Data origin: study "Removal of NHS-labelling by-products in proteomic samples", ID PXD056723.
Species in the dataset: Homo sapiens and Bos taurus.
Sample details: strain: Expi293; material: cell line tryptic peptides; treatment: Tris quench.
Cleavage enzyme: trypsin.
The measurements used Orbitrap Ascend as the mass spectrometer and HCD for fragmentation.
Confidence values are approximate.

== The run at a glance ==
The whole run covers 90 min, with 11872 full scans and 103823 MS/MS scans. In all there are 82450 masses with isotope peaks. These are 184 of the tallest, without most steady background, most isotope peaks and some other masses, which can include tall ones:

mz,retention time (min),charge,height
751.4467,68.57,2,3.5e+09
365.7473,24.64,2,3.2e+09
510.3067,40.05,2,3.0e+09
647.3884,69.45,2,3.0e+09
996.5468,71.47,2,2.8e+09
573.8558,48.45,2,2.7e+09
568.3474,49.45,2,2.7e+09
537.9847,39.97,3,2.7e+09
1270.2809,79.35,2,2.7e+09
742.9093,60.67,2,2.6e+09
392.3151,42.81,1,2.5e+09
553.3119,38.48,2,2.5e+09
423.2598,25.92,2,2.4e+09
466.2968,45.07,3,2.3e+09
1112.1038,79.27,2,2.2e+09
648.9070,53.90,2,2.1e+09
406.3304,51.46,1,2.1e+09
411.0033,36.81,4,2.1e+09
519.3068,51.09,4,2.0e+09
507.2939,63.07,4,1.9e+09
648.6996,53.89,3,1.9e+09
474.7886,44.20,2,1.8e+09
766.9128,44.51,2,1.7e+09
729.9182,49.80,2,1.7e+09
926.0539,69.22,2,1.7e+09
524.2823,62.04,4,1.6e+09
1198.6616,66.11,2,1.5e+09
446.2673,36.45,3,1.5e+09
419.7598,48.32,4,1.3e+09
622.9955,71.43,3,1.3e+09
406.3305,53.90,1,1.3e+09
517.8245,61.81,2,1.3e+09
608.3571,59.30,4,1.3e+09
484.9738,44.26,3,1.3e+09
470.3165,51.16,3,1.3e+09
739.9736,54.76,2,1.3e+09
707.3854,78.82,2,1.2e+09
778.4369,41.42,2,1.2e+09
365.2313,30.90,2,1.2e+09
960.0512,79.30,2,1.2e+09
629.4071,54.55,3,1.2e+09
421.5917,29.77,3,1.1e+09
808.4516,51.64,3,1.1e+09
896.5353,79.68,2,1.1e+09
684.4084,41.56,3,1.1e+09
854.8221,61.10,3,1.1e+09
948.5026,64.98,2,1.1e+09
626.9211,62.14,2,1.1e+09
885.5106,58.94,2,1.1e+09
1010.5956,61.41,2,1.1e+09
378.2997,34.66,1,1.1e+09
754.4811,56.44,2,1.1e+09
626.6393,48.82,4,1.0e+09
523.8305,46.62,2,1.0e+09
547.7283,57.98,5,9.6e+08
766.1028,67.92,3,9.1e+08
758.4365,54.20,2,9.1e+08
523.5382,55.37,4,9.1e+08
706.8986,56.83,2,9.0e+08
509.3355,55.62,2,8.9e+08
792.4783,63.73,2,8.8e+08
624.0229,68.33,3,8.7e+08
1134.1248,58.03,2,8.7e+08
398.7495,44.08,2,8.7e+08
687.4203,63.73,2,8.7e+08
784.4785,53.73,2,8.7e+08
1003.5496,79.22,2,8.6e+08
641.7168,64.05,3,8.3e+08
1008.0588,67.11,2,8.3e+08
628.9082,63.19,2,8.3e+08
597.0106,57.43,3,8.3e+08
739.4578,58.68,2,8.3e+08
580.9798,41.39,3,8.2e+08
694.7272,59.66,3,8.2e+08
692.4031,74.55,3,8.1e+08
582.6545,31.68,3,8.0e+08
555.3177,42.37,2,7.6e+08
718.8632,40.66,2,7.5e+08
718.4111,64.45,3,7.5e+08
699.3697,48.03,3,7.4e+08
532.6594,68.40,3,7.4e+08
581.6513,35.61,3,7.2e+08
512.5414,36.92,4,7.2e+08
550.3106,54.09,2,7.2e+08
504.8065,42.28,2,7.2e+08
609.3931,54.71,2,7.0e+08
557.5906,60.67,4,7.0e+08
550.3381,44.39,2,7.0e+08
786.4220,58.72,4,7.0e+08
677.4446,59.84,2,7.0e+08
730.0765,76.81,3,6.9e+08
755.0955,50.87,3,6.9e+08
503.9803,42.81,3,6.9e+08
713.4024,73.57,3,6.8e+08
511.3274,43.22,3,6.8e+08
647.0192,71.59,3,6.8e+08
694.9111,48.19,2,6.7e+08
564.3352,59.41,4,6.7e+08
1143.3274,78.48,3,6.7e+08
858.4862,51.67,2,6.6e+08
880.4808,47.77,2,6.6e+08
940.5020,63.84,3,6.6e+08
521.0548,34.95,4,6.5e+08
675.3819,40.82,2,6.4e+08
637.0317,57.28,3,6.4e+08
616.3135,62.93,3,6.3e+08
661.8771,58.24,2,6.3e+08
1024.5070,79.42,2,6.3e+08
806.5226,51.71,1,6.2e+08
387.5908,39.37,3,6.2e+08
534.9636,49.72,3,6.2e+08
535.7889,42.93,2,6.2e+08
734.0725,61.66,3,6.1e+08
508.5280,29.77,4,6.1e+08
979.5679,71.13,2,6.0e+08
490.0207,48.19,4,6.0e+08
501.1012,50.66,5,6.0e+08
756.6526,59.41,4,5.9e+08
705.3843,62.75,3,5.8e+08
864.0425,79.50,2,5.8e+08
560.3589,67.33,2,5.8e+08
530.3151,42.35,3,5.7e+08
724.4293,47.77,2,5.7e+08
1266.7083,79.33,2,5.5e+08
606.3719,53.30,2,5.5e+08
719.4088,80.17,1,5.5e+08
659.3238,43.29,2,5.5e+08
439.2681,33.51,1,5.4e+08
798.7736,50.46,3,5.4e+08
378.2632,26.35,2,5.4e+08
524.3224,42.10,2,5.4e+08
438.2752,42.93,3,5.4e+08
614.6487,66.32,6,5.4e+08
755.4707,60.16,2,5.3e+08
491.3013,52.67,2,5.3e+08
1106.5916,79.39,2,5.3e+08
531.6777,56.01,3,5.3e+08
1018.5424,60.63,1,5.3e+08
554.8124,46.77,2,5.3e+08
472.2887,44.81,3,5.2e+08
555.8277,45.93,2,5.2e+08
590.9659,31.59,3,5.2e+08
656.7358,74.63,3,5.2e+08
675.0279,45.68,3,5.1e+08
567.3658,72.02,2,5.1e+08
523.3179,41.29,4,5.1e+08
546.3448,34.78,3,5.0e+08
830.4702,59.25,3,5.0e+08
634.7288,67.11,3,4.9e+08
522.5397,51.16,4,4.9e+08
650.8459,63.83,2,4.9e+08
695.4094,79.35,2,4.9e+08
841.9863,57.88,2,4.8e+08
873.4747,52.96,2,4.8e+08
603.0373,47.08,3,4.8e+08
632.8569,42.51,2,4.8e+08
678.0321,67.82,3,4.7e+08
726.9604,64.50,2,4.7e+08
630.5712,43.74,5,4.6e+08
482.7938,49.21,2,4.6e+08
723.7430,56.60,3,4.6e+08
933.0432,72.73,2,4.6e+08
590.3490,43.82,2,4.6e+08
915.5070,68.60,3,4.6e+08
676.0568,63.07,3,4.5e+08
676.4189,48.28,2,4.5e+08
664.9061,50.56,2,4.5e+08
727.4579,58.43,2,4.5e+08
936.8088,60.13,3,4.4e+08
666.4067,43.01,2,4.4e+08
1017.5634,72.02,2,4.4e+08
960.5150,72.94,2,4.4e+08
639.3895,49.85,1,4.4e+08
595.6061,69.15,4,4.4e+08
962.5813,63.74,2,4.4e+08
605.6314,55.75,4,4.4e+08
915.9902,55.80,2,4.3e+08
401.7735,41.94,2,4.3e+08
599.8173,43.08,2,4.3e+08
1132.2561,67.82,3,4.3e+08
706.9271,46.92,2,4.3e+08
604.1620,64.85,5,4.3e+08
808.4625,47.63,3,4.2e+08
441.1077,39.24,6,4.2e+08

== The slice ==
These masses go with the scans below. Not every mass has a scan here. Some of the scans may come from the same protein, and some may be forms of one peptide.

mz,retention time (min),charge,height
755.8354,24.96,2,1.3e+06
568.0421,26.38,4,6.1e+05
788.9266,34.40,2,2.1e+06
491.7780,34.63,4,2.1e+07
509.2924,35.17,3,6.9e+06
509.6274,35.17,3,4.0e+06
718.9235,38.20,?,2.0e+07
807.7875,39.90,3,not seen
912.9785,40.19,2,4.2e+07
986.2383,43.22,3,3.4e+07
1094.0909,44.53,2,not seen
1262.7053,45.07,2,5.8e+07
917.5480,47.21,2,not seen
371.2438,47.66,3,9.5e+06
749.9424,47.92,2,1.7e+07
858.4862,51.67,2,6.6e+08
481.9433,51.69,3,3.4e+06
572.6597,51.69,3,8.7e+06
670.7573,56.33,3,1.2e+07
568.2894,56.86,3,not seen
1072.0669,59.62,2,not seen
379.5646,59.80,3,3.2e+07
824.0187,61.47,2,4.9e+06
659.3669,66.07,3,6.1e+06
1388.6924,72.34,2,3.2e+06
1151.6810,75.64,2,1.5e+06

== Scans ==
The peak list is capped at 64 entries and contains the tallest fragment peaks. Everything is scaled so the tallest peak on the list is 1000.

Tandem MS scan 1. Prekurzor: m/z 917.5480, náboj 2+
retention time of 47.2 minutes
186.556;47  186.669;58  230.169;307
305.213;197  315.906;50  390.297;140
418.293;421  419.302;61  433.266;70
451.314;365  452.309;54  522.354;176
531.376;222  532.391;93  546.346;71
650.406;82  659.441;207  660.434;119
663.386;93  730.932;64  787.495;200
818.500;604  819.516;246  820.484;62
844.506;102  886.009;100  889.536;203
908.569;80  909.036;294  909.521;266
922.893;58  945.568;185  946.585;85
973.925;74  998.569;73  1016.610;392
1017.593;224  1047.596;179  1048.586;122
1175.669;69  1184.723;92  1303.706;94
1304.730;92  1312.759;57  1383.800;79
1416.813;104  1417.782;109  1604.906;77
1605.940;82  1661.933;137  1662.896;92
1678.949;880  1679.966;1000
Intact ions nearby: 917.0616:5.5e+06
Peak identities: intact tag at 305.213, a1 at 390.297, b1 at 418.293, y1 at 451.314, y2 at 522.354, b2 at 531.376, y3 at 650.406, b3 at 659.441, b4 at 787.495, y5 at 818.500, b5 at 844.506, y6 at 889.536, parent-H2O++ at 908.569, parent-NH3++ at 909.036, b6 at 945.568, b7 at 1016.610, y8 at 1047.596, y9 at 1175.669, y10 at 1303.706, b10 at 1312.759, b11 at 1383.800, y11 at 1416.813
Peptide call: [TMTpro]-LLQQGTAPAQAK[TMTpro] (0.99)
From: Transcriptional repressor p66-alpha (GATAD2A, Q86YP4)

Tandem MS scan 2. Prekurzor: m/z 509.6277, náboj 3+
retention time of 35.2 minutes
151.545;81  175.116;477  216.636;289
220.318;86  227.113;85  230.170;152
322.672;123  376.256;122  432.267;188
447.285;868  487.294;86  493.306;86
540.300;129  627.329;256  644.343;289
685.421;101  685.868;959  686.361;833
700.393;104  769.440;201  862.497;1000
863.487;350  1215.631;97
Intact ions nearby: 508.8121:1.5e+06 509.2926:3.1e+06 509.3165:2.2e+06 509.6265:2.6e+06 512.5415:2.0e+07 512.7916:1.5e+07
Peak identities: y1 at 175.116, y3++ at 216.636, y5++ at 322.672, b1 at 376.256, y3 at 432.267, b2 at 447.285, y9++ at 540.300, y5-NH3 at 627.329, y5 at 644.343, b5 at 769.440
Peptide call: [TMTpro]-AAPPQIPDTRR selected as M+1 (0.99)
From: Chromatin modification-related protein MEAF6 (MEAF6, Q9HAF1)

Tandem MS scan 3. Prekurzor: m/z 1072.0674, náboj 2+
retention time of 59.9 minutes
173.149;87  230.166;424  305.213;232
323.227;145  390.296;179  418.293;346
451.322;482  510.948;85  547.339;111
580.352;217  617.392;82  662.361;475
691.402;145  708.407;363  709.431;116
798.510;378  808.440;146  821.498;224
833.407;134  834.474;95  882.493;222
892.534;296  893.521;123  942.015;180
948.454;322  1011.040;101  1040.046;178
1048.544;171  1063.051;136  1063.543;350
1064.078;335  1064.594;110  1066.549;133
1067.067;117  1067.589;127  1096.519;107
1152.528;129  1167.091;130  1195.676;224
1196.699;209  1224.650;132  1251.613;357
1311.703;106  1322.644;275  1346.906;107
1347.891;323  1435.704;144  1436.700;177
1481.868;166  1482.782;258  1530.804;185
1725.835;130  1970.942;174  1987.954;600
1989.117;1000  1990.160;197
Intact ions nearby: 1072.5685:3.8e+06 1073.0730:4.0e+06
Peak identities: intact tag at 305.213, a1 at 390.296, b1 at 418.293, y1 at 451.322, b2 at 547.339, y2 at 580.352, b3 at 662.361, y3-NH3 at 691.402, y3 at 708.407, y4 at 821.498, y5 at 892.534, b6 at 948.454, parent-H2O++ at 1063.051, parent-NH3++ at 1063.543, b8 at 1152.528, y8 at 1195.676, b9 at 1251.613, b10 at 1322.644, b11 at 1435.704, b11 M+1 at 1436.700, y13 at 1725.835
Peptide call: [TMTpro]-IEDGNDFGVAIQEK[TMTpro] (0.99)
From: Proteasome activator complex subunit 2 (PSME2, Q9UL46)

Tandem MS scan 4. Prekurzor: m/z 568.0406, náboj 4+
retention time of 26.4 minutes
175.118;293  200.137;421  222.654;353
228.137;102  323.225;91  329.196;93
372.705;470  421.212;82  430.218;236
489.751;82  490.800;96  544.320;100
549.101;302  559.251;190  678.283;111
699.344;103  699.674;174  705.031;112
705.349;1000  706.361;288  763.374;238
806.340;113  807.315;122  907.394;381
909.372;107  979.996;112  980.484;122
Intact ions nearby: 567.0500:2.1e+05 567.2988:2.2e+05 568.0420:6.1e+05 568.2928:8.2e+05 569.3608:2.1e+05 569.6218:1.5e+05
Peak identities: y1 at 175.118, y3++ at 222.654, y6++ at 372.705, y7-H2O++ at 421.212, y7++ at 430.218, b4++ at 490.800, b9++ at 763.374
Peptide call: [TMTpro]-GGEK[TMTpro]EEGDDGQDLRR (0.90)
From: A-kinase anchor protein 13 (AKAP13, Q12802)

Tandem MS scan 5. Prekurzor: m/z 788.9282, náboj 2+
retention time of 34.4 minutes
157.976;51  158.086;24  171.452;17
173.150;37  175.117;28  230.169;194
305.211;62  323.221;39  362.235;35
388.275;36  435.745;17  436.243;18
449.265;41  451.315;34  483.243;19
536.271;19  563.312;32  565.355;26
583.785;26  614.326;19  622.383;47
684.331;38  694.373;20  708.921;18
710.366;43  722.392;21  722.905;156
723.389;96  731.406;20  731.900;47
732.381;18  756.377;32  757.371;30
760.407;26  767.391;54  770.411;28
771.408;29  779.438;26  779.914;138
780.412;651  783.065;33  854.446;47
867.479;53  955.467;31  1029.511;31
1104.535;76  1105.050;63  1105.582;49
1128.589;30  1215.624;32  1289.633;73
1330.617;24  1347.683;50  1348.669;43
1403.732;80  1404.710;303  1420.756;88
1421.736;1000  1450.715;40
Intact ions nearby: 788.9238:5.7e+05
Peak identities: intact tag at 305.211, b1 at 362.235, b2 at 449.265, b4 at 563.312, y2 at 565.355, y3 at 622.383, b5 at 710.366, b10++ at 722.905, b6 at 767.391, parent-H2O++ at 779.914, parent-NH3++ at 780.412, b7 at 854.446, y6 at 867.479, b8 at 955.467, y9 at 1128.589, y10 at 1215.624
Peptide call: [TMTpro]-GSGGFGSTGK[TMTpro]N (0.99)
From: Isoform 2 of Deoxyuridine 5'-triphosphate nucleotidohydrolase, mitochondrial (DUT, P33316-2) (or a close relative)

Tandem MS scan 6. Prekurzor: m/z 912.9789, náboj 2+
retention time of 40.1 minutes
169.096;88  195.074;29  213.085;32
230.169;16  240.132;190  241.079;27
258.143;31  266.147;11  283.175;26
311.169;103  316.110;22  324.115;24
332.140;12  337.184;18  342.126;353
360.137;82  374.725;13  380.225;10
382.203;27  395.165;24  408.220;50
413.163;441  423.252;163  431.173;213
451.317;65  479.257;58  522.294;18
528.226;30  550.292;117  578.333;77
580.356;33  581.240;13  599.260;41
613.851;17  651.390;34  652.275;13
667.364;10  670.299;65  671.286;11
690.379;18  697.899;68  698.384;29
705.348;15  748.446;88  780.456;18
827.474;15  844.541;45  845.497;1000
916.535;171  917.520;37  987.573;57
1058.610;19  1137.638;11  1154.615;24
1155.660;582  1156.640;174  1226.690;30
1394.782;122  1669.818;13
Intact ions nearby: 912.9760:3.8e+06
Peak identities: internal AP at 169.096, internal APA at 240.132, b2-H2O at 241.079, internal APP at 266.147, internal APAA at 311.169, a3 at 332.140, internal PAAP at 337.184, b3-H2O at 342.126, b3 at 360.137, internal PAAPA at 408.220, b4-H2O at 413.163, b4 at 431.173, y1 at 451.317, internal PAAPAA at 479.257, b5 at 528.226, y9++ at 578.333, y2 at 580.356, b6 at 599.260, y10++ at 613.851, y3 at 651.390, b7 at 670.299, y12++ at 697.899, y4 at 748.446, y5 at 845.497, y6 at 916.535, y7 at 987.573, y8 at 1058.610, y9-H2O at 1137.638, y9 at 1155.660, y10 at 1226.690, y12 at 1394.782
Peptide call: [Acetyl]-SETAPAAPAAAPPAEK[TMTpro] (0.99)
From: Histone H1.2 (H1-2, P16403)

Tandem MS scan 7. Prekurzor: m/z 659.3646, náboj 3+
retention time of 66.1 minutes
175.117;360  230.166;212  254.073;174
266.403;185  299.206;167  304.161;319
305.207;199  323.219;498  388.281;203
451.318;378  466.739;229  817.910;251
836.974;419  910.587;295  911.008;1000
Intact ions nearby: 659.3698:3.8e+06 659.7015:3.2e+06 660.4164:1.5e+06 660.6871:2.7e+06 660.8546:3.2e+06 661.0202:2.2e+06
Peak identities: -
Peptide call: no confident match

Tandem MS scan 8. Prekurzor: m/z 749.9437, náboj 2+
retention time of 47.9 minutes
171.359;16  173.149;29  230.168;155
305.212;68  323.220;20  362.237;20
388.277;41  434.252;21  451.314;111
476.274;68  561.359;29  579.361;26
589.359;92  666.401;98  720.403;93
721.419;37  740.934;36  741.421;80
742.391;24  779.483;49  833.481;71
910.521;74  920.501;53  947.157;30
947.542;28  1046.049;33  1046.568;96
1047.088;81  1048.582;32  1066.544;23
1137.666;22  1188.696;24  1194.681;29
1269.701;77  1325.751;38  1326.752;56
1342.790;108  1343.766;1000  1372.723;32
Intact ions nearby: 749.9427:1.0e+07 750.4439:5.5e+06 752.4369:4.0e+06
Peak identities: intact tag at 305.212, b1 at 362.237, y1 at 451.314, b2 at 476.274, a3 at 561.359, b3 at 589.359, y3 at 666.401, b4 at 720.403, parent-H2O++ at 740.934, parent-NH3++ at 741.421, y4 at 779.483, b5 at 833.481, y5 at 910.521, b6 at 920.501, b7 at 1048.582, y7 at 1137.666
Peptide call: [TMTpro]-GNIMLSQK[TMTpro] (0.99)
From: Peroxisomal multifunctional enzyme type 2 (HSD17B4, P51659)

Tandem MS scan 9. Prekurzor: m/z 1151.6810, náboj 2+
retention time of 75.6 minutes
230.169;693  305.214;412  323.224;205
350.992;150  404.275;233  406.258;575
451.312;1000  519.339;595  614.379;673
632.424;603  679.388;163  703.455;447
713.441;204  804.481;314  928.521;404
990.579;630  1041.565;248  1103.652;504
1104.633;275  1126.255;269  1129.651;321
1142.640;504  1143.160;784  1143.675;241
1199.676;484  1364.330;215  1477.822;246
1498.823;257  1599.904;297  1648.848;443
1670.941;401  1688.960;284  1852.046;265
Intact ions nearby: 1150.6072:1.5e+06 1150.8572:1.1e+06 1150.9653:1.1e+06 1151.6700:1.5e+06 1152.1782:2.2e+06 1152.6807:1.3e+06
Peak identities: intact tag at 305.214, b1 at 406.258, y1 at 451.312, b2 at 519.339, y2 at 614.379, b3 at 632.424, b4 at 703.455, y3 at 713.441, y5 at 928.521, b7 at 990.579, b8 at 1103.652, y7 at 1142.640, parent-NH3++ at 1143.160, y8 at 1199.676, y11 at 1498.823, y12 at 1599.904, y13 at 1670.941, b14 at 1688.960, b15 at 1852.046
Peptide call: [TMTpro]-TILATGELGTLTNVYK[TMTpro] (0.90)
From: Deoxyribose-phosphate aldolase (DERA, Q9Y315)

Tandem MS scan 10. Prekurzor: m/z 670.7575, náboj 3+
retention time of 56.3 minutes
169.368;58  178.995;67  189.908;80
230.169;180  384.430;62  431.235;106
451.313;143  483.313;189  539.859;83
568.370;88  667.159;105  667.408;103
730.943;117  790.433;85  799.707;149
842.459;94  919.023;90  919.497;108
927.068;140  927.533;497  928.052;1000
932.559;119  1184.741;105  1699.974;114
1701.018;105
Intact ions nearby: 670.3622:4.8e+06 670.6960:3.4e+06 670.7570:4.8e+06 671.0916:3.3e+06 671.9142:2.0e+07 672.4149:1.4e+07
Peak identities: y1 at 451.313, b3++ at 483.313, b4++ at 539.859, b5++ at 568.370, b8++ at 730.943, y6 at 932.559
Peptide call: [TMTpro]-LK[TMTpro]DIGPEVVK[TMTpro] (0.99)
From: Peroxisomal multifunctional enzyme type 2 (HSD17B4, P51659)

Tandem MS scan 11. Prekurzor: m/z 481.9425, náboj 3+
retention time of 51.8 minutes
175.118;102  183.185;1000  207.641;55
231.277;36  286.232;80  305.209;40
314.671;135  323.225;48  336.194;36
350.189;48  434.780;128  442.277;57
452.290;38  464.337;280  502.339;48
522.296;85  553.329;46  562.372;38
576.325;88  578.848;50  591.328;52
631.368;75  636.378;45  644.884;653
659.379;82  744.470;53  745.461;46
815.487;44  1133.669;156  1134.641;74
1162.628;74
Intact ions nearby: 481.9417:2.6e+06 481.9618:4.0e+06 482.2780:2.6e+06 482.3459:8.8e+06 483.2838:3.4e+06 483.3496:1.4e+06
Peak identities: -
Peptide call: no peptide assigned

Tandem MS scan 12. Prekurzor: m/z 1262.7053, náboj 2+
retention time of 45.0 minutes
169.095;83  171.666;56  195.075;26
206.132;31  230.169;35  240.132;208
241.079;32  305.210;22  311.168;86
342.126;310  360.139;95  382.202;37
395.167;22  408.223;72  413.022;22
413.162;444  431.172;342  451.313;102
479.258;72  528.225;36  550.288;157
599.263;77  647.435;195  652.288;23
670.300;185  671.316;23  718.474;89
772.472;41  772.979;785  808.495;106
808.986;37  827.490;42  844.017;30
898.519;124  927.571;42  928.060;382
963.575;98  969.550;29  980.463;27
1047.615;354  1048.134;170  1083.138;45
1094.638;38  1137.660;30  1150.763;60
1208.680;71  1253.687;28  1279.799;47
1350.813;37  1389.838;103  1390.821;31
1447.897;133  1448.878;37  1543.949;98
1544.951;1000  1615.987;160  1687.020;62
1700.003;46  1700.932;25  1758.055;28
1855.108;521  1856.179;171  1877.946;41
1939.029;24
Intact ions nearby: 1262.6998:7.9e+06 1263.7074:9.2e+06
Relative to scan 6, this peptide measures about 699.45 Da heavier. Recurring here: that scan's b3, b4, b5, b6, b7 and y1. Moved by the same mass: that scan's y2 to 1279.799 (y6 here), y4 to 1447.897 (y8 here), y5 to 1544.951 (y9 here), y6 to 1615.987 (y10 here), y7 to 1687.020 (y11 here).
Peak identities: internal AP at 169.095, internal APA at 240.132, b2-H2O at 241.079, intact tag at 305.210, internal APAA at 311.168, b3-H2O at 342.126, b3 at 360.139, internal PAAPA at 408.223, b4-H2O at 413.162, b4 at 431.172, y1 at 451.313, internal PAAPAA at 479.258, b5 at 528.225, b6 at 599.263, y3 at 647.435, b7-H2O at 652.288, b7 at 670.300, y4 at 718.474, y10++ at 808.495, internal PPAEK[TMTpro] at 827.490, y11++ at 844.017, internal PPAEK[TMTpro]A at 898.519, y13++ at 928.060, y14++ at 963.575, b11 at 980.463, y16++ at 1047.615, y17++ at 1083.138, y5 at 1150.763, parent-H2O++ at 1253.687, y6 at 1279.799, y8 at 1447.897, y9 at 1544.951, y10 at 1615.987, y11 at 1687.020, y12 at 1758.055, y13 at 1855.108
Peptide call: [Acetyl]-SETAPAAPAAAPPAEK[TMTpro]APVK[TMTpro] (0.99)
From: Histone H1.2 (H1-2, P16403)

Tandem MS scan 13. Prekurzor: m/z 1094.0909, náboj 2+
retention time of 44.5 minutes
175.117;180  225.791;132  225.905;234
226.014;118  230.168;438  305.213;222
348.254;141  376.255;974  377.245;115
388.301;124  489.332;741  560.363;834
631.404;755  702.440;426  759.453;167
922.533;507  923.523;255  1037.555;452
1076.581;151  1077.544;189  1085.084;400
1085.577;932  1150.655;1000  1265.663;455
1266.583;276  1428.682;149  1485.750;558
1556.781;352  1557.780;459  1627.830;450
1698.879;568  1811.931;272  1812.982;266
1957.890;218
Peak identities: y1 at 175.117, intact tag at 305.213, a1 at 348.254, b1 at 376.255, b2 at 489.332, b3 at 560.363, b4 at 631.404, b5 at 702.440, b6 at 759.453, b7 at 922.533, b8 at 1037.555, parent-H2O++ at 1085.084, parent-NH3++ at 1085.577, y7 at 1150.655, b10 at 1265.663, y10 at 1485.750, y11 at 1556.781, y11 M+1 at 1557.780, y12 at 1627.830, y13 at 1698.879, y14 at 1811.931
Peptide call: [TMTpro]-ALAAAGYDVEK[TMTpro]NNSR (0.99)
From: Histone H1.2 (H1-2, P16403) (or a close relative)

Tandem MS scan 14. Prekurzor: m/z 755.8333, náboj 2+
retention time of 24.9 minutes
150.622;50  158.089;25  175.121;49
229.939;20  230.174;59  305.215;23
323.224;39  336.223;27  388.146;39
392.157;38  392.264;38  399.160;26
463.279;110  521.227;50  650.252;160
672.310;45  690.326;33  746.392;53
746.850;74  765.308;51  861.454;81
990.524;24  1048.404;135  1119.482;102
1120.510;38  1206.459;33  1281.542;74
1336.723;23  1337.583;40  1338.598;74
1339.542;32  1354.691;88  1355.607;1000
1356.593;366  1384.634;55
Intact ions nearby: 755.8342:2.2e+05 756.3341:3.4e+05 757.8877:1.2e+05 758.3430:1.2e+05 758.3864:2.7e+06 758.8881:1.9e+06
Peak identities: y1-NH3 at 158.089, y1 at 175.121, intact tag at 305.215, b2 at 463.279, y5 at 650.252, b5 at 746.392, y9 at 1048.404
Peptide call: [TMTpro]-SAPGEDEEC[Carbamidomethyl]GR (0.65) / none of these (0.35)
From: Sortilin (SORT1, Q99523), if the peptide is right

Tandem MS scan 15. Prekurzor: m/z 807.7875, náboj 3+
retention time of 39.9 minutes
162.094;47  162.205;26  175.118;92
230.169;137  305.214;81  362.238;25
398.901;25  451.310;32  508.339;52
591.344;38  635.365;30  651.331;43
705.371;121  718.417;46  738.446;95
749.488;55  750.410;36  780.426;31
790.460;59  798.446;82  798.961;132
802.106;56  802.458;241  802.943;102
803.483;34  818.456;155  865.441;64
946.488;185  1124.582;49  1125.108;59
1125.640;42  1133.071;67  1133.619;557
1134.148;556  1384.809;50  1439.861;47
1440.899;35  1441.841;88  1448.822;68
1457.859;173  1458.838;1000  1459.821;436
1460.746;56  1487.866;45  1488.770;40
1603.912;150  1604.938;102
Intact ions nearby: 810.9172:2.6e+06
Peak identities: y1 at 175.118, intact tag at 305.214, b1 at 362.238, b3 at 591.344, b4 at 705.371, y11++ at 718.417, b9++ at 738.446, parent-NH3+++ at 802.106, y13++ at 802.458, b5 at 818.456, y9 at 946.488, b9-H2O at 1457.859, b9-NH3 at 1458.838, y13 at 1603.912
Peptide call: [TMTpro]-GTQNIPAGK[TMTpro]PSLQTSSAR (0.90)
From: Transcriptional repressor p66-alpha (GATAD2A, Q86YP4)

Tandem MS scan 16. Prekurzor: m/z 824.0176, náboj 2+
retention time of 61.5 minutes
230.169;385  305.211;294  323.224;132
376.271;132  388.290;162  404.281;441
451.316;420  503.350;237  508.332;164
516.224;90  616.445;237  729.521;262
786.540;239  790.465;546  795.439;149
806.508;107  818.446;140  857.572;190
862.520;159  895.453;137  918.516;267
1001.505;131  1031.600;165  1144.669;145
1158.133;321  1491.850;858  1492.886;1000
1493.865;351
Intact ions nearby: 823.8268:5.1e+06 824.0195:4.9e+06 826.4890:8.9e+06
Peak identities: intact tag at 305.211, b1 at 404.281, y1 at 451.316, b2 at 503.350, y2 at 508.332, b3 at 616.445, b4 at 729.521, b5 at 786.540, y5 at 790.465, b6 at 857.572, y7 at 918.516, y8 at 1031.600
Peptide call: [TMTpro]-VVLLGAPNAGK[TMTpro] (0.99)
From: GTPase Era, mitochondrial (ERAL1, O75616)

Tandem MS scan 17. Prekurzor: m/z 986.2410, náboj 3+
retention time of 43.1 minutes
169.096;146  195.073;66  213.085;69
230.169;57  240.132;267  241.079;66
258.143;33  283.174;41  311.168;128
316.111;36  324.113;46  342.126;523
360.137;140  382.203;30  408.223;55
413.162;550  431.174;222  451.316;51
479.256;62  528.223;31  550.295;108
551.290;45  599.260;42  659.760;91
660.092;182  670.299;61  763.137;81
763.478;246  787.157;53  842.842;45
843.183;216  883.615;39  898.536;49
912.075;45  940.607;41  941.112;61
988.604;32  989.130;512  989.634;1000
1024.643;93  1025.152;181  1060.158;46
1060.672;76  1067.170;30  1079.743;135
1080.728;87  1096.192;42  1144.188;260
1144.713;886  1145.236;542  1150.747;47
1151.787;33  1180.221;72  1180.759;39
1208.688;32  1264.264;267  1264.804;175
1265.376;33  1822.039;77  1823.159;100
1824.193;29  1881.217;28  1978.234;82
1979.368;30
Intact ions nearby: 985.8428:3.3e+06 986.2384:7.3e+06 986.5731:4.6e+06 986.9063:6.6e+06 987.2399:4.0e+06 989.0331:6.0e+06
Compared with scan 12, this peptide measures about 432.31 Da heavier. Recurring here: that scan's b3, b4, b5, b6, b7 and y1. Moved by the same mass, divided by the ion's charge: scan 12's y3 to 1079.743 (y4 here), y10++ to 1024.643 (y11++ here), y11++ to 1060.158 (y12++ here).
Peak identities: internal APA at 240.132, b2-H2O at 241.079, internal APAA at 311.168, b3-H2O at 342.126, b3 at 360.137, internal PAAPA at 408.223, b4-H2O at 413.162, b4 at 431.174, y1 at 451.316, internal PAAPAA at 479.256, b5 at 528.223, b6 at 599.260, b7 at 670.299, y2 at 883.615, y9++ at 940.607, y9++ M+1 at 941.112, y10++ at 989.130, y10++ M+1 at 989.634, y11++ at 1024.643, y11++ M+1 at 1025.152, y12++ at 1060.158, y4 at 1079.743
Peptide call: [Acetyl]-SETAPAAPAAAPPAEK[TMTpro]APVK[TMTpro]K[TMTpro] (0.99)
From: Histone H1.2 (H1-2, P16403)

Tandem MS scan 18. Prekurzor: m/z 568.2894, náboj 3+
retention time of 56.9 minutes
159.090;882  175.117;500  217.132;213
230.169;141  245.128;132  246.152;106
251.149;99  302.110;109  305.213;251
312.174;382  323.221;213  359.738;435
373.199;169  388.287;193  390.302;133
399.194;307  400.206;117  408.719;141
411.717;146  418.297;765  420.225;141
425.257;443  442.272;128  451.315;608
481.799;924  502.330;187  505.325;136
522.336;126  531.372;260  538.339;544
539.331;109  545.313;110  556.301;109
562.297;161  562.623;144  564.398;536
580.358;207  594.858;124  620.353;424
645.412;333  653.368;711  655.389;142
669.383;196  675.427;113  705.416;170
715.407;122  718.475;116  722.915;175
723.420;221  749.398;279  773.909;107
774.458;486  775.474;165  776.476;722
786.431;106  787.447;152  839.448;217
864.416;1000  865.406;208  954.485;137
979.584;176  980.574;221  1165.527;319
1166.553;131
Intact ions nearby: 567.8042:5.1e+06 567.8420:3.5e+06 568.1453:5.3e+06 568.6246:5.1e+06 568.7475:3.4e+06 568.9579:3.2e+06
Peak identities: imm W at 159.090, y1 at 175.117, internal IH at 251.149, internal DW at 302.110, intact tag at 305.213, y2 at 312.174, a1 at 390.302, y6-NH3++ at 411.717, b1 at 418.297, y6++ at 420.225, y3 at 425.257, b2 at 505.325, y4 at 538.339, parent-H2O+++ at 562.297, parent-NH3+++ at 562.623, b3 at 620.353, y5 at 653.368, b4 at 749.398, y6 at 839.448, b5 at 864.416, y7 at 954.485, b7 at 1165.527
Peptide call: [TMTpro]-ISDEDWDIIHR (0.99)
From: Peroxisomal multifunctional enzyme type 2 (HSD17B4, P51659)

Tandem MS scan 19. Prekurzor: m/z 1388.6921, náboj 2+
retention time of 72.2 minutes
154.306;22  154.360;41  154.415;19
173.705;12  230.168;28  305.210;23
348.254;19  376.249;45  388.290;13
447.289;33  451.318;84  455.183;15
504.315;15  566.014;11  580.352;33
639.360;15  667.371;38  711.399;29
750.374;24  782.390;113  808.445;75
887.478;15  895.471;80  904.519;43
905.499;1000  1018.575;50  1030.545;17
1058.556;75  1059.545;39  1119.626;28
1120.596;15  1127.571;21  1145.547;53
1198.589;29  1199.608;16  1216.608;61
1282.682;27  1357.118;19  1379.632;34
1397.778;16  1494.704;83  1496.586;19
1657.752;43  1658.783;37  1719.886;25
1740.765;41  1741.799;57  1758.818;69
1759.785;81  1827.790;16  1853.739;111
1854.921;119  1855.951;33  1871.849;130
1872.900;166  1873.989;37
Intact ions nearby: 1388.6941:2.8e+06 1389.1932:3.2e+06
Peak identities: intact tag at 305.210, a1 at 348.254, b1 at 376.249, b2 at 447.289, y1 at 451.318, b3 at 504.315, y2 at 580.352, b4 at 667.371, y3 at 711.399, b5 at 782.390, y4 at 808.445, y5-H2O at 887.478, b6 at 895.471, y5 at 905.499, y6 at 1018.575, a7 at 1030.545, b7 at 1058.556, y7 at 1119.626, b8-H2O at 1127.571, b9-H2O at 1198.589, b9 at 1216.608, y8 at 1282.682, b11 at 1494.704, b12 at 1657.752, b13-H2O at 1740.765, b13 at 1758.818
Peptide call: [TMTpro]-AAGYDLYSAYDYTIPPMEK[TMTpro] (0.99)
From: Isoform 2 of Deoxyuridine 5'-triphosphate nucleotidohydrolase, mitochondrial (DUT, P33316-2) (or a close relative)

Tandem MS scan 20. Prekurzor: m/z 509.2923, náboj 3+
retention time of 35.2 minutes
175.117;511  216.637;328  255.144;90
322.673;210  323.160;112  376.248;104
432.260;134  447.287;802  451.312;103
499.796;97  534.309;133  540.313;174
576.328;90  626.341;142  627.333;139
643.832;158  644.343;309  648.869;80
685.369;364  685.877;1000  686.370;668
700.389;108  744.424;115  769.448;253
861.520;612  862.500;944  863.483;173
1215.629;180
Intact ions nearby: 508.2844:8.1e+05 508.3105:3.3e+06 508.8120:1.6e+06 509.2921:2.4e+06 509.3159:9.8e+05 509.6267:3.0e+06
Peak identities: y1 at 175.117, y3++ at 216.637, y5++ at 322.673, b1 at 376.248, y3 at 432.260, b2 at 447.287, y5-H2O at 626.341, y5 at 644.343, b5 at 769.448
Peptide call: [TMTpro]-AAPPQIPDTRR (0.99)
From: Chromatin modification-related protein MEAF6 (MEAF6, Q9HAF1)

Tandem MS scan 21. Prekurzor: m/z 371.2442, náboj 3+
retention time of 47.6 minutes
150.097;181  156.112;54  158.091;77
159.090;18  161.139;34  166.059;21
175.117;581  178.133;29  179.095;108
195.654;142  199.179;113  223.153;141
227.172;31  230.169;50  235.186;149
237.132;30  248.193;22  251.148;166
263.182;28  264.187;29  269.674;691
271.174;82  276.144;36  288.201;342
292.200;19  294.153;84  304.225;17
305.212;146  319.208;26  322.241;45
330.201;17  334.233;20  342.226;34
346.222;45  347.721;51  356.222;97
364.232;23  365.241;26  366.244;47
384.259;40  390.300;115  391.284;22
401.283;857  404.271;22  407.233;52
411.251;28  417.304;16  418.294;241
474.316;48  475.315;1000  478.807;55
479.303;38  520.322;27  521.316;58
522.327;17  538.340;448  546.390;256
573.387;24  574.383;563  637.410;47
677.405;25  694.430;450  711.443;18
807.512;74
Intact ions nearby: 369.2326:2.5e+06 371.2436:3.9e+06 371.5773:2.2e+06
Peak identities: y1-NH3 at 158.091, y1 at 175.117, internal LI-CO at 199.179, internal HL-CO at 223.153, internal LI at 227.172, internal VH at 237.132, internal HL at 251.148, y4++ at 269.674, y2-NH3 at 271.174, y2 at 288.201, internal GVH at 294.153, intact tag at 305.212, y5++ at 319.208, y6++ at 347.721, b4++ at 356.222, internal HLI at 364.232, parent-H2O+++ at 365.241, y3-NH3 at 384.259, a1 at 390.300, y3 at 401.283, internal GVHL at 407.233, b1 at 418.294, b2 at 475.315, y4-NH3 at 521.316, y4 at 538.340, a3 at 546.390, b3 at 574.383, y5 at 637.410, y6-NH3 at 677.405, y6 at 694.430, b4 at 711.443
Peptide call: [TMTpro]-IGVHLIR (0.99)
From: DNA-directed RNA polymerase III subunit RPC3 (POLR3C, Q9BUI4)

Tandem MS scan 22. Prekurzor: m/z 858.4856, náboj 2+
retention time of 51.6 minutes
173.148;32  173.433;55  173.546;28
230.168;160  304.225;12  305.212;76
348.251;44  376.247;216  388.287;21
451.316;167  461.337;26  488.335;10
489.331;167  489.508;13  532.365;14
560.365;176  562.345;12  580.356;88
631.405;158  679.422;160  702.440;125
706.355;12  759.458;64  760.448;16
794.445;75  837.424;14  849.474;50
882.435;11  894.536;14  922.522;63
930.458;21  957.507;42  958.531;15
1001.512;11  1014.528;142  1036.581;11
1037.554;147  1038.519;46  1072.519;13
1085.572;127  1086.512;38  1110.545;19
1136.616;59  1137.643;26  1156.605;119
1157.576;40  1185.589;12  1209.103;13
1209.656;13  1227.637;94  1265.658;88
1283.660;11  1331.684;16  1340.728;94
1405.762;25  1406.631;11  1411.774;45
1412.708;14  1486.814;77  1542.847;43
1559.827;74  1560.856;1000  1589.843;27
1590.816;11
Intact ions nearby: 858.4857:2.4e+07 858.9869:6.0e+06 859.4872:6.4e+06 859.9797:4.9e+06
Relative to scan 13, the neutral mass is about 471.21 Da lighter. Shared peaks include scan 13's b2, b3, b4, b5, b6, b7, b8 and b10. Moved by the same mass: that scan's y10 to 1014.528 (y6 here), y11 to 1085.572 (y7 here), y12 to 1156.605 (y8 here), y14 to 1340.728 (y10 here).
Peak identities: intact tag at 305.212, a1 at 348.251, b1 at 376.247, y1 at 451.316, a2 at 461.337, b2 at 489.331, a3 at 532.365, b3 at 560.365, y2-H2O at 562.345, y2 at 580.356, b4 at 631.405, y3 at 679.422, b5 at 702.440, b6 at 759.458, y4 at 794.445, parent-H2O++ at 849.474, b7 at 922.522, y5 at 957.507, y6 at 1014.528, b8 at 1037.554, y7 at 1085.572, b9 at 1136.616, y8 at 1156.605, y9 at 1227.637, b10 at 1265.658, y10 at 1340.728
Peptide call: [TMTpro]-ALAAAGYDVEK[TMTpro] (0.99)
From: Histone H1.2 (H1-2, P16403) (or a close relative)

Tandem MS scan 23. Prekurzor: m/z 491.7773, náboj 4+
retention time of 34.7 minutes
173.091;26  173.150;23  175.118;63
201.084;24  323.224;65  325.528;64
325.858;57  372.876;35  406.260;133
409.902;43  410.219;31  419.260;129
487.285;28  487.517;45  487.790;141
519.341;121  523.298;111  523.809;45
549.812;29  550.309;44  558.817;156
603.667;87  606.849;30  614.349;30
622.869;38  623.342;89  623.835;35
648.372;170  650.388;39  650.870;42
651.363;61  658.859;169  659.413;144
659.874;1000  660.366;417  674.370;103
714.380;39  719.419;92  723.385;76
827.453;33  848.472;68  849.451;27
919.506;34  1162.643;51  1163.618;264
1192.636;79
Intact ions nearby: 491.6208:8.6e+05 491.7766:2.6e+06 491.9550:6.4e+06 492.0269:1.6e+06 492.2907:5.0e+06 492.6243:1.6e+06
Peak identities: b1 at 406.260, parent-NH3++++ at 487.517, b2 at 519.341, y7-H2O++ at 549.812, y7-NH3++ at 550.309, y7++ at 558.817, y8++ at 623.342, y9++ at 658.859, y10-H2O++ at 714.380, b4 at 719.419, y10++ at 723.385, b5 at 848.472
Peptide call: [TMTpro]-TLEAESHGLDRK[TMTpro] (0.90)
From: Signal induced proliferation associated 1 like 1 (SIPA1L1, F1MXV4, Bos taurus)

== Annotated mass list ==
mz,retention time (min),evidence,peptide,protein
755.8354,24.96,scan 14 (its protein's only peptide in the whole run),[TMTpro]-SAPGEDEEC[Carbamidomethyl]GR (uncertain),"SORT1, if the peptide is right (rests on one peptide)"
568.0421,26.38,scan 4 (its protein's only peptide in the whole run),[TMTpro]-GGEK[TMTpro]EEGDDGQDLRR,AKAP13 (rests on one peptide)
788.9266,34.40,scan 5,[TMTpro]-GSGGFGSTGK[TMTpro]N,DUT (or a close relative)
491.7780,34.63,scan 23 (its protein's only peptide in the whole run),[TMTpro]-TLEAESHGLDRK[TMTpro],SIPA1L1 (rests on one peptide)
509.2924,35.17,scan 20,[TMTpro]-AAPPQIPDTRR,MEAF6
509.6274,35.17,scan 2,[TMTpro]-AAPPQIPDTRR selected as M+1,MEAF6
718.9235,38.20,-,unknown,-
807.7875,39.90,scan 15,[TMTpro]-GTQNIPAGK[TMTpro]PSLQTSSAR,GATAD2A
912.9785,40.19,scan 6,[Acetyl]-SETAPAAPAAAPPAEK[TMTpro],H1-2
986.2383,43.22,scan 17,[Acetyl]-SETAPAAPAAAPPAEK[TMTpro]APVK[TMTpro]K[TMTpro],H1-2
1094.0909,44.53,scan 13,[TMTpro]-ALAAAGYDVEK[TMTpro]NNSR,H1-2 (or a close relative)
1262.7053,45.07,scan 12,[Acetyl]-SETAPAAPAAAPPAEK[TMTpro]APVK[TMTpro],H1-2
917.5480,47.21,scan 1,[TMTpro]-LLQQGTAPAQAK[TMTpro],GATAD2A
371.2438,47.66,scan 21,[TMTpro]-IGVHLIR,POLR3C
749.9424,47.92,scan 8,[TMTpro]-GNIMLSQK[TMTpro],HSD17B4
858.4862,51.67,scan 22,[TMTpro]-ALAAAGYDVEK[TMTpro],H1-2 (or a close relative)
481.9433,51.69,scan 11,unknown,-
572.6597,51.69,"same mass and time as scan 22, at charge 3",[TMTpro]-ALAAAGYDVEK[TMTpro],H1-2 (or a close relative)
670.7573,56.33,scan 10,[TMTpro]-LK[TMTpro]DIGPEVVK[TMTpro],HSD17B4
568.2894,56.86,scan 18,[TMTpro]-ISDEDWDIIHR,HSD17B4
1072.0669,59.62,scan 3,[TMTpro]-IEDGNDFGVAIQEK[TMTpro],PSME2
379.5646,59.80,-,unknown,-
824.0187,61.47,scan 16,[TMTpro]-VVLLGAPNAGK[TMTpro],ERAL1
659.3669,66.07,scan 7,unknown,-
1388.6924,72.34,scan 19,[TMTpro]-AAGYDLYSAYDYTIPPMEK[TMTpro],DUT (or a close relative)
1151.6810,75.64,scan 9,[TMTpro]-TILATGELGTLTNVYK[TMTpro],DERA

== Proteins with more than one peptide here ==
- Scans 1 and 15: 2 peptides of Transcriptional repressor p66-alpha (GATAD2A, Q86YP4). These scans cover residues 196-213 and 476-487 of its 633 residues.
- Scans 5 and 19: 2 peptides of Isoform 2 of Deoxyuridine 5'-triphosphate nucleotidohydrolase, mitochondrial (DUT, P33316-2). These scans cover residues 45-63 and 154-164 of its 164 residues. Each could also come from a close relative.
- Scans 6, 12, 13, 17 and 22: 5 peptides of Histone H1.2 (H1-2, P16403). These scans cover residues 2-22 and 65-79 of its 213 residues. 2 of the peptides could also come from a close relative.
- Scans 8, 10 and 18: 3 peptides of Peroxisomal multifunctional enzyme type 2 (HSD17B4, P51659). These scans cover residues 111-121, 635-644 and 718-725 of its 736 residues.